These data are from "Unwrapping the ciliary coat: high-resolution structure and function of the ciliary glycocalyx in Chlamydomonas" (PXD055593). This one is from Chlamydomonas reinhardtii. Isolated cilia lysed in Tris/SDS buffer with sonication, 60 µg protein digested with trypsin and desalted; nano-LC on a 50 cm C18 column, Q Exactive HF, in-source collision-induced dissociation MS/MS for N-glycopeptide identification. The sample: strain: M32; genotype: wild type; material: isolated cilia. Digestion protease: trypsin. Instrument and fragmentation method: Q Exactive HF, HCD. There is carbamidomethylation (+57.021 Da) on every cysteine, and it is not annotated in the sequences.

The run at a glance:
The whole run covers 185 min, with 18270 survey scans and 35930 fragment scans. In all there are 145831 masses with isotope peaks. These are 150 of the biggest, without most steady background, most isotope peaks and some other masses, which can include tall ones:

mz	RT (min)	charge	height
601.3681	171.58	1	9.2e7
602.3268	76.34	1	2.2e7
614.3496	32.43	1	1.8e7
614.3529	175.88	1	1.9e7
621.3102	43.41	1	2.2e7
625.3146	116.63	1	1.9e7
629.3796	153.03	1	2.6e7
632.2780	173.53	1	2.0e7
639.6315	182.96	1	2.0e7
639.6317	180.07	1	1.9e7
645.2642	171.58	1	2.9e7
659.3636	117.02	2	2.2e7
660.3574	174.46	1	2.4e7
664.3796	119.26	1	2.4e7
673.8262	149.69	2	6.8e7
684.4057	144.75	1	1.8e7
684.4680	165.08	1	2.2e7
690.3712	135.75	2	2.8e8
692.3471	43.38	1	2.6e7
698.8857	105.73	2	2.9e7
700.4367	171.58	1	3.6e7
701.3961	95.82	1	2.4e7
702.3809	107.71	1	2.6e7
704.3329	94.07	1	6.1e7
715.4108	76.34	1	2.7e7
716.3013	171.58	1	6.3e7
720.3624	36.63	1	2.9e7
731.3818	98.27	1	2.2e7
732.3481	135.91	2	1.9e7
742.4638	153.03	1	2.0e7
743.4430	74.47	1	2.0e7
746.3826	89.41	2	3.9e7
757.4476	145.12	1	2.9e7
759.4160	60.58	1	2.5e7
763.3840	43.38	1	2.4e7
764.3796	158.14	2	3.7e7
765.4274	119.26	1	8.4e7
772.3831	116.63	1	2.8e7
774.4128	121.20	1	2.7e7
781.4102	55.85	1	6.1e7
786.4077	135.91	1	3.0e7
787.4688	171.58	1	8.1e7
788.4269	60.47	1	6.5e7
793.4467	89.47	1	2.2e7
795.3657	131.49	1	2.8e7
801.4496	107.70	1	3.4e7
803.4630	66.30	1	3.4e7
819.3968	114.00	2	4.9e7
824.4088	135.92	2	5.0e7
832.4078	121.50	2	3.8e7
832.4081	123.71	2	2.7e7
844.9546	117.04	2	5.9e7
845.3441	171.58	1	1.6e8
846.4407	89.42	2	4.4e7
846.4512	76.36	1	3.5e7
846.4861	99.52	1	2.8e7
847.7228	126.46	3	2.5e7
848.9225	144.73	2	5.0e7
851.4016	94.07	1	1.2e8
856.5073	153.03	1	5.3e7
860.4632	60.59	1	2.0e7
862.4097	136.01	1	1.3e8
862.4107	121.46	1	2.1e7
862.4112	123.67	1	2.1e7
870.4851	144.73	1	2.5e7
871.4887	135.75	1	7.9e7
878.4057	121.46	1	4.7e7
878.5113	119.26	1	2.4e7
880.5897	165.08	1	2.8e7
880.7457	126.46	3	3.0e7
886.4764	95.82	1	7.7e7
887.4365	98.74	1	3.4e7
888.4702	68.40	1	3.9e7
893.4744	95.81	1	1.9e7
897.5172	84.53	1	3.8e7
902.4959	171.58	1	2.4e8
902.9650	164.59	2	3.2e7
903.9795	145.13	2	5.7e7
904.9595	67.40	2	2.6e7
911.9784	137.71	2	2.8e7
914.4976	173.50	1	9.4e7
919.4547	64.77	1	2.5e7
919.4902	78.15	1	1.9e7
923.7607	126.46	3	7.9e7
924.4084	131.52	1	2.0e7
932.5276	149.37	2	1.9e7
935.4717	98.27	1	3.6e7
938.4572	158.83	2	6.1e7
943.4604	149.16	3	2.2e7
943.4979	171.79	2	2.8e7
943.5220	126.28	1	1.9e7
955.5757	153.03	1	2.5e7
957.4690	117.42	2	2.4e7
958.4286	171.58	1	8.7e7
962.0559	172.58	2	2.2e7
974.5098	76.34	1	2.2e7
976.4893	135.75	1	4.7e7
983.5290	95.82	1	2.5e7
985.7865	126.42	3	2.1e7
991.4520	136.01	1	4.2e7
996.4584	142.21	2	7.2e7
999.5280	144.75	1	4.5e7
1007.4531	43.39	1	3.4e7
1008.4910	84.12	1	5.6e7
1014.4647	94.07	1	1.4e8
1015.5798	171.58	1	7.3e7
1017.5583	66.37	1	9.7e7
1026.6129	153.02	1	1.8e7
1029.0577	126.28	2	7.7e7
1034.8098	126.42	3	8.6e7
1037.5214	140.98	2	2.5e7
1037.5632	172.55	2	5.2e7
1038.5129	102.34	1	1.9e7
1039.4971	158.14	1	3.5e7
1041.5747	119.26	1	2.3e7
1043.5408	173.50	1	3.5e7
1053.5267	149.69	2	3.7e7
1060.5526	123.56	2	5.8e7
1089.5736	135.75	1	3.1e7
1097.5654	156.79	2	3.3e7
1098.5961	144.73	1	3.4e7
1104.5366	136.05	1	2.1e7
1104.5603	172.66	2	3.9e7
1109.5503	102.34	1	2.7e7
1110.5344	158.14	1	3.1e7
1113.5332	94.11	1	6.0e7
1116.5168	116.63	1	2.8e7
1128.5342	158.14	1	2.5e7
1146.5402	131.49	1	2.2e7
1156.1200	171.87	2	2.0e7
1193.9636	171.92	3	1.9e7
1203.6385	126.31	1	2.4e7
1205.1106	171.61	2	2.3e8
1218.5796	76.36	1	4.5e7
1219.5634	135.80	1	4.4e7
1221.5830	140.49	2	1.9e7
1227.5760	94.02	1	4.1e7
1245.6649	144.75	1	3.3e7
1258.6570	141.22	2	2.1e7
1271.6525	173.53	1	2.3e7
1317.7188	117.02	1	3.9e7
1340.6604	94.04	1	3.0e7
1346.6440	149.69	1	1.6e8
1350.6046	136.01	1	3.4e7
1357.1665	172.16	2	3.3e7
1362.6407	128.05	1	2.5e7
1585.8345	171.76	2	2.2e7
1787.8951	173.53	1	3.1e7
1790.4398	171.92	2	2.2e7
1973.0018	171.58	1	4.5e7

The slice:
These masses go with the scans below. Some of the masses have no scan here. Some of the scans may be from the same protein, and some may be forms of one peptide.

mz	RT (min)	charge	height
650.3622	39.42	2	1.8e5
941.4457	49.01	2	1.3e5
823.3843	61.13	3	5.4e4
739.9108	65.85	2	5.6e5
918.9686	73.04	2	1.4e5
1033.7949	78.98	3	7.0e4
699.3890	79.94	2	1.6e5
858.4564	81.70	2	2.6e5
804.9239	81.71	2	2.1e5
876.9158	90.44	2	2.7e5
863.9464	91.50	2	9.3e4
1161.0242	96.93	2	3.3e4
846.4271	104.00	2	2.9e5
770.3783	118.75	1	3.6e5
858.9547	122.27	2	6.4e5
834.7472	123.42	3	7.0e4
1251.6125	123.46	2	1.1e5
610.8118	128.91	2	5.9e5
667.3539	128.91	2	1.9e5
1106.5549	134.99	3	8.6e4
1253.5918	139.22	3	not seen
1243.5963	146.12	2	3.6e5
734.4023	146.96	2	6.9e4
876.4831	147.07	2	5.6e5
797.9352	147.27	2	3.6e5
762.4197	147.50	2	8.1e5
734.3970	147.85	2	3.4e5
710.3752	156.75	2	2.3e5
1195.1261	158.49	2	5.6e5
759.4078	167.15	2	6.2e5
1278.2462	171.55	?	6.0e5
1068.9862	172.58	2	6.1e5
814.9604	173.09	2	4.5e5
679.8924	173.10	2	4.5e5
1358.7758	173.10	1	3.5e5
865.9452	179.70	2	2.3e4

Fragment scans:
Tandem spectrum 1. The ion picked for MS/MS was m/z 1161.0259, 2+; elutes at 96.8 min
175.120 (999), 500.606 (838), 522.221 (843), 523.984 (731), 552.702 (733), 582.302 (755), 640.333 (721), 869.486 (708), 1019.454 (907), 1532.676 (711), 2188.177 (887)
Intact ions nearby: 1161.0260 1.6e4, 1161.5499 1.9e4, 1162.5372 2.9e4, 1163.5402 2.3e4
Assignments:
- y1 +R, 175.120
- y9, 1019.454
- b14, 1532.676
Possible sequences: {"MALAECLAAQQDTEGAEGHYR": "about even"}

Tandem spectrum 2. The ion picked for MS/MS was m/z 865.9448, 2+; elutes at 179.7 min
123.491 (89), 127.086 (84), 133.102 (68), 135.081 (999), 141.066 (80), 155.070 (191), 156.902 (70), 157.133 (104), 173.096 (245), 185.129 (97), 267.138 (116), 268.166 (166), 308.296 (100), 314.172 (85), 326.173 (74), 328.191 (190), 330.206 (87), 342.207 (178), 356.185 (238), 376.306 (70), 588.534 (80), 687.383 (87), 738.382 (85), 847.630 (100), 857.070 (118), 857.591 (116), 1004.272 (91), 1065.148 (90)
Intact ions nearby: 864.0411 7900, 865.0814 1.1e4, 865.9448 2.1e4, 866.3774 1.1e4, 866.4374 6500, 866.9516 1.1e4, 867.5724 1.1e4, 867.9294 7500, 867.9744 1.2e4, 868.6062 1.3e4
Assignments:
- y6, 687.383
- b2 +AI, 185.129
- b3 +E, 314.172
- a2, 157.133
Possible sequences: {"AIEGTDSGLSIDPATRK": "about even"}

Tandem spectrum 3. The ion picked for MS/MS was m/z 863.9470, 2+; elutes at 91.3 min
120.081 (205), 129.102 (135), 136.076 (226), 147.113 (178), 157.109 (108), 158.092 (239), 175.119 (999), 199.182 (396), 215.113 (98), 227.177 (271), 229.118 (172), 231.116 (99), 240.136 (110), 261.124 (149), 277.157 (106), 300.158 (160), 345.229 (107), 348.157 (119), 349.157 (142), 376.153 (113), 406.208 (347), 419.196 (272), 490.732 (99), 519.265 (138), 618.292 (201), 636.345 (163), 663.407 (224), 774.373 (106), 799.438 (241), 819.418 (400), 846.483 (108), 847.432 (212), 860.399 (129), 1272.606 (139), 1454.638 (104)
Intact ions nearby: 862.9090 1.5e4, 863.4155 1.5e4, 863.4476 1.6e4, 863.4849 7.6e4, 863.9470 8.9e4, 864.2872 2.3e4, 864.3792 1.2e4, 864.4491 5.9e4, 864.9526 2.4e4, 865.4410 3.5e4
Assignments:
- y1 +R, 175.119
- y4 +SSG, 406.208
- y6 +PD, 618.292
- y8 +NQ, 860.399
- y13, 1272.606
- b2 +LL, 227.177
- y1-H2O, 157.109
- y1-NH3, 158.092
- y2-NH3, 215.113
- a2, 199.182
- int LDA, 300.158
Possible sequences: {"LLLDAGANVNQPDSSGR": "highly likely"}

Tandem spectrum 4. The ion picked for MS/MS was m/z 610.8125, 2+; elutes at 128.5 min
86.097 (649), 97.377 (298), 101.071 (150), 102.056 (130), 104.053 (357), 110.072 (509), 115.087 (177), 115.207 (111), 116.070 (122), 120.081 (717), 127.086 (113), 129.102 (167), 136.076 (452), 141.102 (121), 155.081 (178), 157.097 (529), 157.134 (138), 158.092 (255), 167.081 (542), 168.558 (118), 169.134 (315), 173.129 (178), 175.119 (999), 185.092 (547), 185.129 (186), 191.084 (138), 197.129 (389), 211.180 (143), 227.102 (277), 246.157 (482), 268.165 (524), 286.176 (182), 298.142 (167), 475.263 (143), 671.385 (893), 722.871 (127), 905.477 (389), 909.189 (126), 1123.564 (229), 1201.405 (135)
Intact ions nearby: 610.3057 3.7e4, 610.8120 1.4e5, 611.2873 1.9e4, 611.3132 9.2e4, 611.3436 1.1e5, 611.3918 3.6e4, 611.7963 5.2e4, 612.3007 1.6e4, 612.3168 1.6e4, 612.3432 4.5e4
Assignments:
- y1 +R, 175.119
- y2 +A, 246.157
- y5 +SAA, 475.263
- y7 +PV, 671.385
- y9 +SF, 905.477
- y11 +SM, 1123.564
- b2 +PS, 185.092
- y1-NH3, 158.092
- b2-H2O, 167.081
- a2, 157.097
- int PV-CO, 169.134
- int PV, 197.129
- Imm-M, 104.053
- Imm-F, 120.081
Possible sequences: {"PSMSFPVSAAAR": "almost certain"}

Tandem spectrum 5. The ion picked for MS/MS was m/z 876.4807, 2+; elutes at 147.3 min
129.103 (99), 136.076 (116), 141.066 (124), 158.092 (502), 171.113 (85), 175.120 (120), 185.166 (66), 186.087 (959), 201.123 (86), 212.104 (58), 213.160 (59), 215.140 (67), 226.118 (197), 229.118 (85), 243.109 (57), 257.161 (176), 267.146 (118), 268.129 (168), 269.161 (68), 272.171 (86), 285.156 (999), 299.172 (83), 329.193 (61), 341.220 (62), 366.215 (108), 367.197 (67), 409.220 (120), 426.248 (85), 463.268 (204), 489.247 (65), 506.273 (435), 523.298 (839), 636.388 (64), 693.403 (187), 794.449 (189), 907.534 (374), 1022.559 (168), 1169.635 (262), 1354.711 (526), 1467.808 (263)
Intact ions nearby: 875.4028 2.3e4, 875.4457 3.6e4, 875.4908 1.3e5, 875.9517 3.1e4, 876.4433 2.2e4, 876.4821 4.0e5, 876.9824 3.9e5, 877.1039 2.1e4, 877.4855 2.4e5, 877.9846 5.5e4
Assignments:
- y1 +R, 175.120
- y2 +P, 272.171
- y3 +G, 329.193
- y4 +P, 426.248
- y5 +P, 523.298
- y6 +L, 636.388
- y7 +G, 693.403
- y8 +T, 794.449
- y9 +L, 907.534
- y10 +D, 1022.559
- y11 +F, 1169.635
- y13 +GQ, 1354.711
- y14 +I, 1467.808
- b2 +NA, 186.087
- b3 +V, 285.156
- y4-NH3, 409.220
- y5-NH3, 506.273
- b3-H2O, 267.146
- b3-NH3, 268.129
- a2, 158.092
- a3, 257.161
- int AV, 171.113
- int VI-CO, 185.166
- int DL-CO, 201.123
- int VI, 213.160
- int LT, 215.140
- int DL, 229.118
- int IGQ, 299.172
- int AVIG, 341.220
Possible sequences: {"NAVIGQFDLTGLPPGPR": "almost certain"}

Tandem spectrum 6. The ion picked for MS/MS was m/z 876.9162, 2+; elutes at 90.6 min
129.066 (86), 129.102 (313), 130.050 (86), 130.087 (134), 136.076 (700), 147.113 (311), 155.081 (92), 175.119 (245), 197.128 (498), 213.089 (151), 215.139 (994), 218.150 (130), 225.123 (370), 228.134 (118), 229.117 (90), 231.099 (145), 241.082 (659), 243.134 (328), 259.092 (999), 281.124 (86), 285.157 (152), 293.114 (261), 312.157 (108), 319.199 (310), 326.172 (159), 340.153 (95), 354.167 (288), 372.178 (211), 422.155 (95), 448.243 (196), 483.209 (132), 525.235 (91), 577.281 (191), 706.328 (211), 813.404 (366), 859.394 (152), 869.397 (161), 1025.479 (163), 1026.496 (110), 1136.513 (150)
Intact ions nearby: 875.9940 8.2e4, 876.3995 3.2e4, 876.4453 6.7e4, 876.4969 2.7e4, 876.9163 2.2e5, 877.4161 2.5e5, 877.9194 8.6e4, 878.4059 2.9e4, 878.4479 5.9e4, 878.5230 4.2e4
Assignments:
- y1 +K, 147.113
- y2 +A, 218.150
- y3 +T, 319.199
- y4 +E, 448.243
- y5 +E, 577.281
- y6 +E, 706.328
- y7 +Y, 869.397
- y9 +GV, 1025.479
- b2 +EL, 243.134
- b3 +E, 372.178
- y1-H2O, 129.102
- y1-NH3, 130.087
- y10-NH3, 1136.513
- b2-H2O, 225.123
- b3-H2O, 354.167
- b4-H2O, 483.209
- a2, 215.139
- int ET-H2O, 213.089
- int VQ, 228.134
- int EV, 229.117
- int ET, 231.099
- int EE-H2O, 241.082
- int EE, 259.092
- int VQG, 285.157
- int YE, 293.114
- int YEE, 422.155
- Imm-Y, 136.076
Possible sequences: {"ELEEVQGVYEEETAK": "almost certain"}

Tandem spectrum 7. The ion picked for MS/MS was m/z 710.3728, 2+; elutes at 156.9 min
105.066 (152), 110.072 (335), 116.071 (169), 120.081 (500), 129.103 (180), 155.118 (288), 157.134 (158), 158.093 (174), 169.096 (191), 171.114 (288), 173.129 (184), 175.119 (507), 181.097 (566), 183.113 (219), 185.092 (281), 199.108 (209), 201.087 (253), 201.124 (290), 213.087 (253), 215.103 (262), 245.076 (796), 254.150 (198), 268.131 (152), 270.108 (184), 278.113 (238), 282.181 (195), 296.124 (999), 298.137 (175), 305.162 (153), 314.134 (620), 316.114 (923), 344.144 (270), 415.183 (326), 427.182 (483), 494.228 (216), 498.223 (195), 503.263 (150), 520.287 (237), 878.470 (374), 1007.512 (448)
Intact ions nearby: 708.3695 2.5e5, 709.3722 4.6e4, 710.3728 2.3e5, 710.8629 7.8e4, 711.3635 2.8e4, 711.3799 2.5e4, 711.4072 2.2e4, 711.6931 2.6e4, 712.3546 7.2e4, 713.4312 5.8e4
Assignments: -
Possible sequences: none found

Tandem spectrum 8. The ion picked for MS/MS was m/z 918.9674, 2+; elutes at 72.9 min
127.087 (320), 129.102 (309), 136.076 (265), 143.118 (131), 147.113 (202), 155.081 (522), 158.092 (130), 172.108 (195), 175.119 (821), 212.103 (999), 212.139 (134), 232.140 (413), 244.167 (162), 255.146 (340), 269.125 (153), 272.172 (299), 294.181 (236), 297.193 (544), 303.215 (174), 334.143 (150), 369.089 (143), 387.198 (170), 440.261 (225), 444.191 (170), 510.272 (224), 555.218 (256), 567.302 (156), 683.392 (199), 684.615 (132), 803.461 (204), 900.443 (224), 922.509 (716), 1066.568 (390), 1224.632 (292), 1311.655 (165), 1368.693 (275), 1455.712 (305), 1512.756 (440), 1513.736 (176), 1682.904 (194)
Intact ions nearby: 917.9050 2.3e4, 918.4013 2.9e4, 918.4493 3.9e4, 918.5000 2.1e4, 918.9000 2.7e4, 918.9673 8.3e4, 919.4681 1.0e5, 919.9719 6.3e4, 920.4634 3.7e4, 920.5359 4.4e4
Assignments:
- y1 +R, 175.119
- y2 +P, 272.172
- y4 +PA, 440.261
- y7 +GVS, 683.392
- y10 +PAA, 922.509
- y12 +GS, 1066.568
- y14 +GT, 1224.632
- y15 +S, 1311.655
- y16 +G, 1368.693
- y17 +S, 1455.712
- y18 +G, 1512.756
- b2 +GP, 155.081
- b3 +G, 212.103
- y1-NH3, 158.092
- y2-NH3, 255.146
- y5-NH3, 510.272
- a2, 127.087
Possible sequences: {"GPGLGSGSGTGSPAAGVSPAPR": "almost certain"}

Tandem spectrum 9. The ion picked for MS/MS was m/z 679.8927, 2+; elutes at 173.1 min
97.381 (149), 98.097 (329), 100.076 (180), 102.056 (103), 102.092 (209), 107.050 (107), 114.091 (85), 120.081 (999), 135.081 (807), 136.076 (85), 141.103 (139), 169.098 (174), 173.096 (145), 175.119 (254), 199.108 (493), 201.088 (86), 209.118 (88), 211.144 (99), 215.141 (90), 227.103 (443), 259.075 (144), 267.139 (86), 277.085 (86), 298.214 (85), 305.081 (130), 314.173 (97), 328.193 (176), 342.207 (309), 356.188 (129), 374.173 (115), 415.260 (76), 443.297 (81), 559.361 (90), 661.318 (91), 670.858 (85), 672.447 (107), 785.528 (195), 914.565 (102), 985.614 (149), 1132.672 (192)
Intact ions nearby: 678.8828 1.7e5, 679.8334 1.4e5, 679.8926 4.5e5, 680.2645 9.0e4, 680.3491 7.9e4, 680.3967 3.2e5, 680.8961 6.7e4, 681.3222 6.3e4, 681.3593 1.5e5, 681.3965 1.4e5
Assignments:
- y1 +R, 175.119
- y5, 559.361
- y6 +L, 672.447
- y7 +L, 785.528
- y8 +E, 914.565
- y9 +A, 985.614
- y10 +F, 1132.672
- b2 +PE, 227.103
- b3 +F, 374.173
- a2, 199.108
- int AE, 201.088
- int LLA, 298.214
- int AEL, 314.173
- Imm-E, 102.056
- Imm-F, 120.081
Possible sequences: {"PEFAELLALLSR": "almost certain"}

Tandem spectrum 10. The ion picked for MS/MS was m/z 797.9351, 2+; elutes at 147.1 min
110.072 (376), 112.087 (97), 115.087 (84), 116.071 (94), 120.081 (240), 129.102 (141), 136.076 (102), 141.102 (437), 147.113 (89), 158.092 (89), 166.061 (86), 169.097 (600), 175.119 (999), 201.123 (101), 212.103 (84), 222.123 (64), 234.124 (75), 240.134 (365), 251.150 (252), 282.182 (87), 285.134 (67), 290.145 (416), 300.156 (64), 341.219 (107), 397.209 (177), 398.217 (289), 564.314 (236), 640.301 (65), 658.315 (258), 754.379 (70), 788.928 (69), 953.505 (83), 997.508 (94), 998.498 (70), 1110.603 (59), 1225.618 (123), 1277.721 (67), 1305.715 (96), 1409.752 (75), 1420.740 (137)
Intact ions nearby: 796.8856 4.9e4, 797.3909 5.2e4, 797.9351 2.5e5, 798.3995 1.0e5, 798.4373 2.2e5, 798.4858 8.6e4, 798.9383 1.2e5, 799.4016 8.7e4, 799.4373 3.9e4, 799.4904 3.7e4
Assignments:
- y1 +R, 175.119
- y2 +D, 290.145
- y6, 658.315
- y10²⁺, 564.314
- b2 +AP, 169.097
- b3 +A, 240.134
- b13, 1305.715
- b14 +D, 1420.740
- y1-NH3, 158.092
- y6-H2O, 640.301
- y9-NH3, 997.508
- y11-NH3, 1225.618
- b3-H2O, 222.123
- a2, 141.102
- a13, 1277.721
- p-H2O²⁺, 788.928
- int TV, 201.123
- int PAL, 282.182
- int ALD, 300.156
- int PALD, 397.209
- Imm-R-NH3, 112.087
Possible sequences: {"APALDLTVRPAAEDR": "highly likely"}

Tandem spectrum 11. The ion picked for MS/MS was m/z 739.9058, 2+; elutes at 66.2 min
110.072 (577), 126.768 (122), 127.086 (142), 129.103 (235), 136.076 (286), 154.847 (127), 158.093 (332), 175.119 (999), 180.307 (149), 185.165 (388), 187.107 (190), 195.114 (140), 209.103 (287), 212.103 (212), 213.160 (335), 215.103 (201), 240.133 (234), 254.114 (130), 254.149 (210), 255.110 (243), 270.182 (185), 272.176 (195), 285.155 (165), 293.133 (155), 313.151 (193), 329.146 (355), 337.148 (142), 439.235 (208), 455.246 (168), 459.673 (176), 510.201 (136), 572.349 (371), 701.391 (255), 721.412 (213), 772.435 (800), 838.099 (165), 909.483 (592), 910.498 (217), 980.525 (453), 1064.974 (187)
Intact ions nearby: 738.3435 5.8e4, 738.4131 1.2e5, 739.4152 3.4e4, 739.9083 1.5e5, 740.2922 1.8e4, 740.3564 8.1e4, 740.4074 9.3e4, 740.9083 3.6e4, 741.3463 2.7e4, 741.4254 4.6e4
Assignments:
- y1 +R, 175.119
- y6, 572.349
- y7 +E, 701.391
- y8 +A, 772.435
- y9 +H, 909.483
- y9²⁺, 455.246
- y10 +A, 980.525
- b2 +VL, 213.160
- b3 +G, 270.182
- y1-NH3, 158.093
- a2, 185.165
- int AH, 209.103
- Imm-H, 110.072
Possible sequences: {"VLGTQAHAEAAAIAR": "almost certain"}

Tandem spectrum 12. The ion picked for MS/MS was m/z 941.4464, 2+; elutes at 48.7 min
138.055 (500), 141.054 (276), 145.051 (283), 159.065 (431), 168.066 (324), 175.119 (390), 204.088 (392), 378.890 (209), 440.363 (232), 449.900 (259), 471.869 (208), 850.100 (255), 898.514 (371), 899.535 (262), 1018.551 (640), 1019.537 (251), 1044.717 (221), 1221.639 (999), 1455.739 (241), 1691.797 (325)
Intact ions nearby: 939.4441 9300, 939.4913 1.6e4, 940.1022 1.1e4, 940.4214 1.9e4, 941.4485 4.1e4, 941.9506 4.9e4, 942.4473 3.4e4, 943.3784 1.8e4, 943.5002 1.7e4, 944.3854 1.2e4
Assignments: -
Possible sequences: not identified

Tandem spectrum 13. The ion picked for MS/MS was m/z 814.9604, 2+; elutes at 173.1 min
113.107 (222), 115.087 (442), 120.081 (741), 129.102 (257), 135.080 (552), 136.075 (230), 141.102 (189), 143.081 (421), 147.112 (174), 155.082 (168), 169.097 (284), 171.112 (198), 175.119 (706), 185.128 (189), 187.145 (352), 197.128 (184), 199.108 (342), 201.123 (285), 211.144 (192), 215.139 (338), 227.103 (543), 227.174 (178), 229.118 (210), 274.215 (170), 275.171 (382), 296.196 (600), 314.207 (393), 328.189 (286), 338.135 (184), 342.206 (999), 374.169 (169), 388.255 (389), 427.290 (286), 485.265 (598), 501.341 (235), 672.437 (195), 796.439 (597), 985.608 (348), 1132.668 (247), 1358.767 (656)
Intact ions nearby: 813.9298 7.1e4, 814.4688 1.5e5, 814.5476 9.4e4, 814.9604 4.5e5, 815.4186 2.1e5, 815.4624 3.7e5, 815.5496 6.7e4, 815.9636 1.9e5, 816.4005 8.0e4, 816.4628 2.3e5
Relative to scan 9, the neutral mass is about 270.14 Da heavier. Shared peaks include that scan's y1, y6, y9 and y10.
Assignments:
- y1 +R, 175.119
- y6, 672.437
- y9 +AEL, 985.608
- y10 +F, 1132.668
- y12 +PE, 1358.767
- b2 +AA, 143.081
- a2, 115.087
- int LLS-H2O, 296.196
- int LLS, 314.207
- int PEF, 374.169
- Imm-F, 120.081
Possible sequences: {"AAQPEFAELLALLSR": "highly likely"}

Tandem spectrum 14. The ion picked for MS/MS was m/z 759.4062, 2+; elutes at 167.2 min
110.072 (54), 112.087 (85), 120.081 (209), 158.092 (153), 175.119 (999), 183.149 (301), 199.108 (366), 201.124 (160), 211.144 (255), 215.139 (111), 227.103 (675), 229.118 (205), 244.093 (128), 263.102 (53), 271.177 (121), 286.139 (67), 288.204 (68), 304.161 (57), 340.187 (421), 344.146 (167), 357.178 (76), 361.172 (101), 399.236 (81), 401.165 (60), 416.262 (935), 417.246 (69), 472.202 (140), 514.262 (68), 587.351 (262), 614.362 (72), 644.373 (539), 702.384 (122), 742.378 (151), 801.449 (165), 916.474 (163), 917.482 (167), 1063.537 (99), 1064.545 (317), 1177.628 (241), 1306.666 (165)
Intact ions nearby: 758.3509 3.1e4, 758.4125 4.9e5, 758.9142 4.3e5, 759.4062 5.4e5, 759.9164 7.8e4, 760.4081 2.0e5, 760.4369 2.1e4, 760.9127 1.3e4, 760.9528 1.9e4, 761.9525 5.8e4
Assignments:
- y1 +R, 175.119
- y2 +E, 304.161
- y3 +L, 417.246
- y5 +WV, 702.384
- y6 +V, 801.449
- y1-NH3, 158.092
- y3-H2O, 399.236
- Imm-R-NH3, 112.087
Possible sequences: {"VAATTDASVWVLER": "more likely than not"}

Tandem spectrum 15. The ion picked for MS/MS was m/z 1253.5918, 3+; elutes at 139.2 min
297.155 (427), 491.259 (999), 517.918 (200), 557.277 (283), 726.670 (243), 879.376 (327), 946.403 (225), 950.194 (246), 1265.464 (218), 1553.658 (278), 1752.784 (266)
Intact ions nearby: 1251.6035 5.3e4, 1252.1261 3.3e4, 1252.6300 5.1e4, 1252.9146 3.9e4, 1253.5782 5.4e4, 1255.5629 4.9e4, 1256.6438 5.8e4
Assignments:
- y5, 491.259
- y9, 879.376
- y15, 1553.658
- y17 +AQ, 1752.784
- int PAQ, 297.155
Possible sequences: {"LPPAQYATDMLNIGNGPGGHAQMATIEEGSEDGTTGR isolated at M+2": "about even", "LPPAQYATDMLNIGN[Deamidated]GPGGHAQMATIEEGSEDGTTGR isolated at M+1": "less likely"}

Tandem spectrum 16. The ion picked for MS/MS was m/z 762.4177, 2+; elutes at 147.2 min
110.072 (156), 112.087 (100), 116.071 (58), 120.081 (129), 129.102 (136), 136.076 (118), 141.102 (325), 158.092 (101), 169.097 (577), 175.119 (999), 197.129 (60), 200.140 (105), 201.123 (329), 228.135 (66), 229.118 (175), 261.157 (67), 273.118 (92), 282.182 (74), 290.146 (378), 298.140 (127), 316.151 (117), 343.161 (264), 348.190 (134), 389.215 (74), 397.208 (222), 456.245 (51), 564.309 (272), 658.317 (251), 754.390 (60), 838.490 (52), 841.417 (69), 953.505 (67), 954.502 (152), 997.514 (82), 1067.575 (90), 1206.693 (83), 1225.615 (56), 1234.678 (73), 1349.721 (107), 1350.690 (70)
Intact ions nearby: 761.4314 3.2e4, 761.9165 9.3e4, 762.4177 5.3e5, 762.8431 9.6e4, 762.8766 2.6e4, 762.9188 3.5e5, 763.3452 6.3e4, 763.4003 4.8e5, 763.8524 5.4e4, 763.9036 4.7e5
Compared with scan 10, this peptide measures about 71.03 Da lighter. The peaks in common include scan 10's y1, y2, y6 and y10²⁺. Moved by the same mass: scan 10's b3 to 169.097 (b2 here), b13 to 1234.678 (b12 here).
Assignments:
- y1 +R, 175.119
- y2 +D, 290.146
- y6, 658.317
- y10²⁺, 564.309
- b2 +PA, 169.097
- b3 +L, 282.182
- b4 +D, 397.208
- b12, 1234.678
- y1-NH3, 158.092
- y2-NH3, 273.118
- y9-NH3, 997.514
- y11-NH3, 1225.615
- a2, 141.102
- int TV, 201.123
- int LD, 229.118
- Imm-R-NH3, 112.087
Possible sequences: {"PALDLTVRPAAEDR": "highly likely"}

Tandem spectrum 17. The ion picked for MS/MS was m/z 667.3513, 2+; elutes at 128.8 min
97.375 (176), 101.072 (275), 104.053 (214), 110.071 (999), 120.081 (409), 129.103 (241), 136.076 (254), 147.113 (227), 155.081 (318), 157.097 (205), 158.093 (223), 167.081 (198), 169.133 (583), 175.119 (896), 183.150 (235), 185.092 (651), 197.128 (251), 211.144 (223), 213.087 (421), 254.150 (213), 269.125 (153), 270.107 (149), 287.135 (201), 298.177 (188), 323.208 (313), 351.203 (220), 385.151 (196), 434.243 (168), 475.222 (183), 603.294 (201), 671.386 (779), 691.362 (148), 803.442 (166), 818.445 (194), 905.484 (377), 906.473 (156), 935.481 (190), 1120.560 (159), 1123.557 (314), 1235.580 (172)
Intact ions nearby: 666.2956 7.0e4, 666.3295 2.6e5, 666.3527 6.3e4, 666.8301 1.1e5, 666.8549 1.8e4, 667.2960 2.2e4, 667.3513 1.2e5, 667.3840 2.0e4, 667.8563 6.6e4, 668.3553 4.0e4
Against scan 4, this peptide measures about 113.08 Da heavier. The two peak together, so the shorter may have broken off the longer in the ion source. The peaks in common include that scan's y1, y7, y9 and y11. Shifted by that mass: scan 4's b2 to 298.177 (b3 here).
Assignments:
- y1 +R, 175.119
- y7, 671.386
- y8 +F, 818.445
- y9 +S, 905.484
- y11 +SM, 1123.557
- b2 +LP, 211.144
- b3 +S, 298.177
- y1-NH3, 158.093
- a2, 183.150
- Imm-M, 104.053
- Imm-F, 120.081
Possible sequences: {"LPSMSFPVSAAAR": "almost certain"}

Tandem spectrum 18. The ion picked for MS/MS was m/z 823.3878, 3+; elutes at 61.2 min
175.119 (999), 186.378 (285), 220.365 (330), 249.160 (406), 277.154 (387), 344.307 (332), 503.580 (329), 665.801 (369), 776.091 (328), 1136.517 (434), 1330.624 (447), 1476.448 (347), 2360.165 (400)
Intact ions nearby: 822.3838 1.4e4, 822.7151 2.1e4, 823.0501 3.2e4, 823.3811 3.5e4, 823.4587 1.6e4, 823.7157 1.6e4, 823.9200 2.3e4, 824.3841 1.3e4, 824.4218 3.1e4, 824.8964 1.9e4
Assignments:
- y1 +R, 175.119
- b2 +YL, 277.154
- b11, 1136.517
- b13 +PP, 1330.624
- b13²⁺, 665.801
- a2, 249.160
Possible sequences: {"YLEADHGAAAHPPGSAGAGMASGSAGR isolated at M+2": "about even"}

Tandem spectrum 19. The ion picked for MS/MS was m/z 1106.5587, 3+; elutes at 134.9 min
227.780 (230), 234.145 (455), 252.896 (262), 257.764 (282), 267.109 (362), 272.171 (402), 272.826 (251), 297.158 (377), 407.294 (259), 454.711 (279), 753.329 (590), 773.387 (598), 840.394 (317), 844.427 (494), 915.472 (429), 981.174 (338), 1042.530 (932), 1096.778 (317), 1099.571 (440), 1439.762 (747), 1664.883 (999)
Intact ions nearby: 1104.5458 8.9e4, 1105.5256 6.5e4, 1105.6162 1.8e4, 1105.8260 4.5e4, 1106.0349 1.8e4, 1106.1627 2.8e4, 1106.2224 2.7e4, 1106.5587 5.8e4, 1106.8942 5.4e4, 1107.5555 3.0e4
Assignments:
- y9, 773.387
- y10 +A, 844.427
- y11 +A, 915.472
- y13 +AL, 1099.571
- y17, 1439.762
- y19 +PQ, 1664.883
- b2 +HE, 267.109
- b7, 753.329
- int APQ, 297.158
Possible sequences: {"HEFGPANPGAAGATTTTAPQPTAAALAAAAAGAAGER isolated at M+1": "about even"}

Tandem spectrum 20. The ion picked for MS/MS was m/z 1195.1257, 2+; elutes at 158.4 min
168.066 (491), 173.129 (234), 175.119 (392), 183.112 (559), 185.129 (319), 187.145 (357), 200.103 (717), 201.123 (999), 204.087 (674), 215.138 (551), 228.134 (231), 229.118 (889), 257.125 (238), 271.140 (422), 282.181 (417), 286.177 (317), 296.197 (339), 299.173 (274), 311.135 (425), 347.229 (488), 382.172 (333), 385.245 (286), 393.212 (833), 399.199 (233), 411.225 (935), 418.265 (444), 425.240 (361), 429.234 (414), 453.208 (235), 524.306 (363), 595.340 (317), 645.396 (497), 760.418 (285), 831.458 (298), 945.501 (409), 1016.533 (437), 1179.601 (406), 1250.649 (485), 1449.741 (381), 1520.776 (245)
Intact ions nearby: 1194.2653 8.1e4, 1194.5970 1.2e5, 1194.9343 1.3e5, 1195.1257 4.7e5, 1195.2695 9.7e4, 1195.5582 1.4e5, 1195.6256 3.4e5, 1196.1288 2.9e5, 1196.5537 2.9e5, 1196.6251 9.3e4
Assignments:
- y3 +SLK, 347.229
- y4 +A, 418.265
- y6 +NL, 645.396
- y7 +D, 760.418
- y8 +A, 831.458
- y9 +N, 945.501
- y10 +A, 1016.533
- y11 +Y, 1179.601
- y12 +A, 1250.649
- y14 +AQ, 1449.741
- y15 +A, 1520.776
- b2 +EV, 229.118
- b4 +VT, 429.234
- b4-H2O, 411.225
- b5-H2O, 524.306
- b6-H2O, 595.340
- a2, 201.123
- int LA, 185.129
- int TL-CO, 187.145
- int AQ, 200.103
- int TL, 215.138
- int NL, 228.134
- int QQ, 257.125
- int QAA, 271.140
- int TLA, 286.177
- int NLA, 299.173
- int VTLA, 385.245
- int AQQA, 399.199
Possible sequences: {"EVVTLAQQAAQAYANADNLASLK": "almost certain"}

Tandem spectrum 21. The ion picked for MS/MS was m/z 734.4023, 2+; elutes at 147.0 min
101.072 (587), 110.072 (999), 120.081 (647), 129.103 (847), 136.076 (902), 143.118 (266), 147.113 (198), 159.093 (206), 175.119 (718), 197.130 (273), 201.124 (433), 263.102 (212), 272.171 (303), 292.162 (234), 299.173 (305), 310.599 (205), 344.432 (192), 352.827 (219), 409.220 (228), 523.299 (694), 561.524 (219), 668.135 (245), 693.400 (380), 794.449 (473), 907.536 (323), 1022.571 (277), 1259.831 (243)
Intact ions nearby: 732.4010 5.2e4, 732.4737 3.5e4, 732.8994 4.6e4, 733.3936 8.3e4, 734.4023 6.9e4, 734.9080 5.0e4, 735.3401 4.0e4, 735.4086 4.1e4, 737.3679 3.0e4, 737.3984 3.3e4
Compared with scan 5, the neutral mass is about 284.16 Da lighter. Recurring here: scan 5's y1, y2, y5, y7, y8, y9 and y10.
Assignments:
- y1 +R, 175.119
- y2 +P, 272.171
- y5 +PPG, 523.299
- y7 +GL, 693.400
- y8 +T, 794.449
- y9 +L, 907.536
- y10 +D, 1022.571
- b3 +IGQ, 299.173
- y4-NH3, 409.220
- a2, 143.118
- int FD, 263.102
- Imm-Q, 101.072
- Imm-F, 120.081
Possible sequences: {"IGQFDLTGLPPGPR": "almost certain"}

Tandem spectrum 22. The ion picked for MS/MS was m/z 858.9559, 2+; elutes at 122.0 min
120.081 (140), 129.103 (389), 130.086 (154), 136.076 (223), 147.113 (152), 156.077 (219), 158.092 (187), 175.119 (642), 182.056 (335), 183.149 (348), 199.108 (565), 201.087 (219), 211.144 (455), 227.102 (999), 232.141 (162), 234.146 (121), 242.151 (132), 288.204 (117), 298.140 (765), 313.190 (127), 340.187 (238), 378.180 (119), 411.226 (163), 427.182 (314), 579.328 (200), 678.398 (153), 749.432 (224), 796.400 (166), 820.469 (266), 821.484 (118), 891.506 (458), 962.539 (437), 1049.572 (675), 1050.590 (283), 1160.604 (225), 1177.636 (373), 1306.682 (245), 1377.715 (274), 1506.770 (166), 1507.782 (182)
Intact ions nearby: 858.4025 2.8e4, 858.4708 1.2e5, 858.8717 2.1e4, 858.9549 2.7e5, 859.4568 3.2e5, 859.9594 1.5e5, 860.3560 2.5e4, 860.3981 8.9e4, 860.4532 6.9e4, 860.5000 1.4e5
Assignments:
- y1 +R, 175.119
- y2 +G, 232.141
- y5 +ALY, 579.328
- y6 +V, 678.398
- y7 +A, 749.432
- y8 +A, 820.469
- y9 +A, 891.506
- y10 +A, 962.539
- y11 +S, 1049.572
- y12 +Q, 1177.636
- y13 +E, 1306.682
- y14 +A, 1377.715
- y15 +E, 1506.770
- b2 +LP, 211.144
- b3 +E, 340.187
- b4 +A, 411.226
- y1-NH3, 158.092
- y3-NH3, 378.180
- y12-NH3, 1160.604
- a2, 183.149
- int PE-CO, 199.108
- int EA, 201.087
- int PE, 227.102
- int AAV, 242.151
- int PEA, 298.140
- int AAAV, 313.190
- int PEAE, 427.182
- Imm-Y, 136.076
- y15 iso1, 1507.782
Possible sequences: {"LPEAEQSAAAAVALYGR": "almost certain"}

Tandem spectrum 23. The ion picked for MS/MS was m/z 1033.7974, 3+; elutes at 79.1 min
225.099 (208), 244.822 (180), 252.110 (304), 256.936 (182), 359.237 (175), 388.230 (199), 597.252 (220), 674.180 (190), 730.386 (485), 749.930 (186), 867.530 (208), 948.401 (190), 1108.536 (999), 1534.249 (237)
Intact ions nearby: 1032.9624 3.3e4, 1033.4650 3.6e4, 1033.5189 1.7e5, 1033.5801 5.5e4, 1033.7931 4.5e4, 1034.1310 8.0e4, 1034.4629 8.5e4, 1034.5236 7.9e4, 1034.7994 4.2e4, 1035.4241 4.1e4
Assignments:
- y4, 388.230
- y8, 730.386
- y12, 1108.536
- b6, 597.252
- int SH, 225.099
- int HN, 252.110
Possible sequences: {"GVSESHANYGAFYHNNQN[Deamidated]GGYTPSSAAAAR": "about even"}

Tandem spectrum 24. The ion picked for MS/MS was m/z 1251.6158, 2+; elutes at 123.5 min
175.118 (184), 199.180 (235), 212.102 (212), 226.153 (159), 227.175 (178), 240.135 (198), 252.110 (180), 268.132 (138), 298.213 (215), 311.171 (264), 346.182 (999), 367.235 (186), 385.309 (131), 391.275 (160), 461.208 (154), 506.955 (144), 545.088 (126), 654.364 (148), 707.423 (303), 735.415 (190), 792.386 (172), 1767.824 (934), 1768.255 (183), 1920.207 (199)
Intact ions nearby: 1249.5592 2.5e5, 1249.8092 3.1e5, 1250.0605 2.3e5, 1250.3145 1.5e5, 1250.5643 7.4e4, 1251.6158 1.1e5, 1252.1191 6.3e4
Assignments:
- y1 +R, 175.118
- y3 +GN, 346.182
- y4 +D, 461.208
- y7 +AFL, 792.386
- y15, 1767.824
- b2 +LL, 227.175
- b3 +A, 298.213
- b7, 735.415
- b4-H2O, 367.235
- a2, 199.180
- a7, 707.423
- int PN, 212.102
- int NH, 252.110
- int PNV, 311.171
Possible sequences: {"LLASVNHPNVVCYNEAFLDGNR": "highly likely"}

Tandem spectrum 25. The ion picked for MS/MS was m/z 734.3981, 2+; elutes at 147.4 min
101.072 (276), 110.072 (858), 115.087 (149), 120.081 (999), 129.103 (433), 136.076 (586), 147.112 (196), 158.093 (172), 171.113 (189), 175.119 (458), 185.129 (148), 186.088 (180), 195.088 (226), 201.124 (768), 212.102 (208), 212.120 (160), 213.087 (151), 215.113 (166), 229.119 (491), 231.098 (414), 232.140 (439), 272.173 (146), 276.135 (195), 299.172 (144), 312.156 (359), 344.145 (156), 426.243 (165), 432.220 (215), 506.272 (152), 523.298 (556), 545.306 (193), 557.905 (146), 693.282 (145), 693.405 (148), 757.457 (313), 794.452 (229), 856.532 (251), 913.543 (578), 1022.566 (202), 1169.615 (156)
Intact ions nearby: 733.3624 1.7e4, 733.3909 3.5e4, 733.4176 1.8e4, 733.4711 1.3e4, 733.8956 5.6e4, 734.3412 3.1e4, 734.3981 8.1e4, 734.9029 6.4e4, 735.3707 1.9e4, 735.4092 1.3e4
The same precursor as scan 21 and at about the same time. Recurring here: scan 21's b3, y1, y2, y5, y7, y8 and y10.
Assignments:
- y1 +R, 175.119
- y2 +P, 272.173
- y4 +PG, 426.243
- y5 +P, 523.298
- y7 +GL, 693.405
- y8 +T, 794.452
- y10 +DL, 1022.566
- y11 +F, 1169.615
- b2 +IG, 171.113
- b3 +Q, 299.172
- y1-NH3, 158.093
- y5-NH3, 506.272
- Imm-Q, 101.072
- Imm-F, 120.081
Possible sequences: {"IGQFDLTGLPPGPR": "almost certain"}

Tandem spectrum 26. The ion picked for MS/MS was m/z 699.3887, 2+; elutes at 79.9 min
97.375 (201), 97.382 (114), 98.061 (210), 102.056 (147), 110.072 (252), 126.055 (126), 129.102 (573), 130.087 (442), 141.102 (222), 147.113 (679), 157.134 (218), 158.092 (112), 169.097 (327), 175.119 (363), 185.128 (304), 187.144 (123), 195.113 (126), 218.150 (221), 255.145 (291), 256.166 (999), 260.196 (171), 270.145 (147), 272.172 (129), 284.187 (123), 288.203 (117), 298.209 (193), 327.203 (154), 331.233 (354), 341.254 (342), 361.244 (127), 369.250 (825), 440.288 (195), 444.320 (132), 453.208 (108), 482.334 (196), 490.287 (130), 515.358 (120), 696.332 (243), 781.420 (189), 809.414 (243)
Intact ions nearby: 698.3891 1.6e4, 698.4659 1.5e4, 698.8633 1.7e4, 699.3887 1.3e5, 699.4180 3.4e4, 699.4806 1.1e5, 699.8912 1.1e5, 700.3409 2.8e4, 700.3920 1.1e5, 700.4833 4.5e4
Assignments:
- y1 +K, 147.113
- y2 +I, 260.196
- y3 +T, 361.244
- y4 +E, 490.287
- b2 +PP, 195.113
- b8, 696.332
- b9 +L, 809.414
- y1-H2O, 129.102
- y1-NH3, 130.087
- a9, 781.420
- int PAT, 270.145
- int NLV, 327.203
- Imm-E, 102.056
Possible sequences: {"PPATAGSNLVETIK": "almost certain"}

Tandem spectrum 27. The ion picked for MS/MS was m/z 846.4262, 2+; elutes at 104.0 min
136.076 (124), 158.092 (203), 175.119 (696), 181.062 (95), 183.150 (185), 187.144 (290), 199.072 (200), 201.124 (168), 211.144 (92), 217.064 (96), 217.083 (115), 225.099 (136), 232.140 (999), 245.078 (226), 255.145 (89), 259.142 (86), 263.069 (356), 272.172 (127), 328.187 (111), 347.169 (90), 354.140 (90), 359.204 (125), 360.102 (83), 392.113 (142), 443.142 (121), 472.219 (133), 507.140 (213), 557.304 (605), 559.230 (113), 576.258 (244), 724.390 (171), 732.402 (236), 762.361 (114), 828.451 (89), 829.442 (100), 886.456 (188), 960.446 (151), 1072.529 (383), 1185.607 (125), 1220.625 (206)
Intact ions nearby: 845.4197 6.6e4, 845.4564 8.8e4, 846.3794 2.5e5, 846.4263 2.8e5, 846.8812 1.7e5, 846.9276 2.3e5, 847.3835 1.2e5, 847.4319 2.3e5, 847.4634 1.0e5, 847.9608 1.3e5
Assignments:
- y1 +R, 175.119
- y8, 732.402
- y12, 1220.625
- y14²⁺ +AR, 724.390
- b2 +DE, 245.078
- b4 +AR, 472.219
- b8, 960.446
- y1-NH3, 158.092
- y2-NH3, 259.142
- a2, 217.083
- Imm-Y, 136.076
Possible sequences: {"DEARPLYDAATAAATR": "more likely than not"}

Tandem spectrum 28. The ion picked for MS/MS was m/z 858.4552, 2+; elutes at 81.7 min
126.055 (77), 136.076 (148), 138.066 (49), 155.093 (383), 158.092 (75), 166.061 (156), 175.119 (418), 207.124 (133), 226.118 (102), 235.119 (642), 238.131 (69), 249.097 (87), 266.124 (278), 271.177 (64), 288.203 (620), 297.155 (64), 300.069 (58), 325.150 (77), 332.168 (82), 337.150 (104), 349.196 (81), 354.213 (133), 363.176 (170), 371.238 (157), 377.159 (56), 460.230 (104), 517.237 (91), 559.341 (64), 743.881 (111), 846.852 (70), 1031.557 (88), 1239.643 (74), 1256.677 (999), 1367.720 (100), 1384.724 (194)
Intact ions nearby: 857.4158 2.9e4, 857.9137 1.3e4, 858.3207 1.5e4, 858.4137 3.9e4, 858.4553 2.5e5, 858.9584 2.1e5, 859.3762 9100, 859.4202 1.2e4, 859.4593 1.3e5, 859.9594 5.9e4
Assignments:
- y1 +R, 175.119
- y3 +PV, 371.238
- y8, 1031.557
- y10 +PQ, 1256.677
- y11 +Q, 1384.724
- b3 +PPH, 332.168
- b4 +Q, 460.230
- y1-NH3, 158.092
- y3-NH3, 354.213
- y10-NH3, 1239.643
- y11-NH3, 1367.720
- int PH-CO, 207.124
- int QP, 226.118
- int PH, 235.119
- int HQ, 266.124
- int PHQ, 363.176
- int QPQY, 517.237
- Imm-Y, 136.076
Possible sequences: {"PPHQPQYQQQLPVR": "highly likely"}

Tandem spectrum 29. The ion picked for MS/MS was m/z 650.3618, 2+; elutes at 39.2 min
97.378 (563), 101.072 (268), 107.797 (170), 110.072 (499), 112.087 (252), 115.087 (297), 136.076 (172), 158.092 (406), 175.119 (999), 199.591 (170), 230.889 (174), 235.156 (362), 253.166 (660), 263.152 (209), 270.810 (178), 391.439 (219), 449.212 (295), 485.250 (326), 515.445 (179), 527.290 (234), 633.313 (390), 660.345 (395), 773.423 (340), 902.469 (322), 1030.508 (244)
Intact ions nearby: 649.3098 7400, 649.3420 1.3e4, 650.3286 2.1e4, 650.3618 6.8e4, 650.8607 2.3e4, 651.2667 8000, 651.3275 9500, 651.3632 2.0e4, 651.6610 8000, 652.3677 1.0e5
Assignments:
- y1 +R, 175.119
- y6, 660.345
- y7 +L, 773.423
- y8 +E, 902.469
- y9 +Q, 1030.508
- b4, 527.290
- y1-NH3, 158.092
- b2-NH3, 253.166
- Imm-Q, 101.072
- Imm-R-NH3, 112.087
Possible sequences: {"LRQELAANQTR": "highly likely"}

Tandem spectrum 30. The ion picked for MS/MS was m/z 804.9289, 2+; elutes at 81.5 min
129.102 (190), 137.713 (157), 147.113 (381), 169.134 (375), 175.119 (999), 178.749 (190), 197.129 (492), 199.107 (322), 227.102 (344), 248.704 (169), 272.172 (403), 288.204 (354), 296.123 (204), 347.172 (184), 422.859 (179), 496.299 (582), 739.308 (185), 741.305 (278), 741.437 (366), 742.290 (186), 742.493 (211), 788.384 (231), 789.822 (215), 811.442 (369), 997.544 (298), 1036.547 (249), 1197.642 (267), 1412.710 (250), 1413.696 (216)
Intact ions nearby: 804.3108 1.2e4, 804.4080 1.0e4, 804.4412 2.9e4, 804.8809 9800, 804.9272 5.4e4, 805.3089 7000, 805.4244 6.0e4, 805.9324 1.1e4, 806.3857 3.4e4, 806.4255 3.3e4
Assignments:
- y1 +R, 175.119
- y2 +I, 288.204
- y4 +AH, 496.299
- y7 +SLD, 811.442
- y9 +SV, 997.544
- y13, 1412.710
- b2 +VP, 197.129
- a2, 169.134
- int PE-CO, 199.107
- int PE, 227.102
Possible sequences: {"VPESAQSVSLDAHIR": "highly likely"}

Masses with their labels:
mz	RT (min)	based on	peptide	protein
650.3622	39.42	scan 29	LRQELAANQTR	Uncharacterized protein (A0A2K3CQF5)
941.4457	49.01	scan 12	not assigned	-
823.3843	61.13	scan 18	YLEADHGAAAHPPGSAGAGMASGSAGR isolated at M+2 (uncertain)	Uncharacterized protein (A0A2K3DRH4), if the peptide is right
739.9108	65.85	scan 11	VLGTQAHAEAAAIAR	AAA+ ATPase domain-containing protein (A0A2K3CS49)
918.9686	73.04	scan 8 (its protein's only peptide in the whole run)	GPGLGSGSGTGSPAAGVSPAPR	Probable ubiquitin carboxyl-terminal hydrolase MINDY-4 (A0A2K3DQ08) (rests on one peptide)
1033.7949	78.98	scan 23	GVSESHANYGAFYHNNQN[Deamidated]GGYTPSSAAAAR (only a guess)	non-specific serine/threonine protein kinase (A0A2K3D5H6), if the peptide is right
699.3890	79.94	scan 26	PPATAGSNLVETIK	non-specific serine/threonine protein kinase (A0A2K3D5H6)
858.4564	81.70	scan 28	PPHQPQYQQQLPVR	non-specific serine/threonine protein kinase (A0A2K3D5H6)
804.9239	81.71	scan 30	VPESAQSVSLDAHIR	Uncharacterized protein (A0A2K3DRH4)
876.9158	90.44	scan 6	ELEEVQGVYEEETAK	Uncharacterized protein (A0A2K3CQF5)
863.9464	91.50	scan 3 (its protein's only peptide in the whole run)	LLLDAGANVNQPDSSGR	Uncharacterized protein (A0A2K3DXI5) (rests on one peptide)
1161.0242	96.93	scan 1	MALAECLAAQQDTEGAEGHYR (uncertain)	AAA+ ATPase domain-containing protein (A0A2K3CS49), if the peptide is right
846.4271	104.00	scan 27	DEARPLYDAATAAATR (uncertain)	AAA+ ATPase domain-containing protein (A0A2K3CS49), if the peptide is right
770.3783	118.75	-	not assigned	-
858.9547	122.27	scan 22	LPEAEQSAAAAVALYGR	AAA+ ATPase domain-containing protein (A0A2K3CS49)
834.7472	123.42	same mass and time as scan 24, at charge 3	LLASVNHPNVVCYNEAFLDGNR	non-specific serine/threonine protein kinase (A0A2K3D5H6)
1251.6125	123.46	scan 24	LLASVNHPNVVCYNEAFLDGNR	non-specific serine/threonine protein kinase (A0A2K3D5H6)
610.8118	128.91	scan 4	PSMSFPVSAAAR	AAA+ ATPase domain-containing protein (A0A2K3CS49)
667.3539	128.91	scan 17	LPSMSFPVSAAAR	AAA+ ATPase domain-containing protein (A0A2K3CS49)
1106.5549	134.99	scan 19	HEFGPANPGAAGATTTTAPQPTAAALAAAAAGAAGER isolated at M+1 (uncertain)	Uncharacterized protein (A0A2K3DRH4), if the peptide is right
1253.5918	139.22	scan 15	LPPAQYATDMLNIGNGPGGHAQMATIEEGSEDGTTGR isolated at M+2 (only a guess)	non-specific serine/threonine protein kinase (A0A2K3D5H6), if the peptide is right
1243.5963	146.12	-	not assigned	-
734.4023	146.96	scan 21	IGQFDLTGLPPGPR	Uncharacterized protein (A0A2K3CXG4)
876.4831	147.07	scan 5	NAVIGQFDLTGLPPGPR	Uncharacterized protein (A0A2K3CXG4)
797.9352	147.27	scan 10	APALDLTVRPAAEDR	AAA+ ATPase domain-containing protein (A0A2K3CS49)
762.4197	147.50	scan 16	PALDLTVRPAAEDR	AAA+ ATPase domain-containing protein (A0A2K3CS49)
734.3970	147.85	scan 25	IGQFDLTGLPPGPR	Uncharacterized protein (A0A2K3CXG4)
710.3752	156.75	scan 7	not assigned	-
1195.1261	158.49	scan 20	EVVTLAQQAAQAYANADNLASLK	AAA+ ATPase domain-containing protein (A0A2K3CS49)
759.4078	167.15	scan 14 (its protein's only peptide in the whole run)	VAATTDASVWVLER (uncertain)	cGMP-dependent protein kinase (A8JDQ7), if the peptide is right (rests on one peptide)
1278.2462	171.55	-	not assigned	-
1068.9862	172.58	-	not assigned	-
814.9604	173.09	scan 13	AAQPEFAELLALLSR	AAA+ ATPase domain-containing protein (A0A2K3CS49)
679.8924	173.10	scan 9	PEFAELLALLSR	AAA+ ATPase domain-containing protein (A0A2K3CS49)
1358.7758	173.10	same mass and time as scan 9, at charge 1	PEFAELLALLSR	AAA+ ATPase domain-containing protein (A0A2K3CS49)
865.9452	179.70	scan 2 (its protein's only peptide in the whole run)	AIEGTDSGLSIDPATRK (uncertain)	Plastid lipid-associated protein/fibrillin conserved domain-containing protein (A0A2K3D377), if the peptide is right (rests on one peptide)

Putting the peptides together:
- Scans 4, 9, 10, 11, 13, 16, 17, 20 and 22: 9 peptides of AAA+ ATPase domain-containing protein (CHLRE_17g747247v5, A0A2K3CS49). These scans cover residues 195-230, 929-943, 974-988, 1388-1402 and 1727-1743 of its 1846 residues. Scans 1 and 27 may belong here too.
- Scans 5, 21 and 25: 2 peptides of Uncharacterized protein (CHLRE_14g613600v5, A0A2K3CXG4). These scans cover residues 81-97 of its 148 residues.
- Scans 6 and 29: 2 peptides of Uncharacterized protein (CHLRE_17g723200v5, A0A2K3CQF5). These scans cover residues 225-250 of its 443 residues.
- Scans 24, 26 and 28: 3 peptides of non-specific serine/threonine protein kinase (CHLRE_12g560350v5, A0A2K3D5H6). These scans cover residues 61-82, 280-293 and 345-358 of its 656 residues. Scans 15 and 23 may belong here too.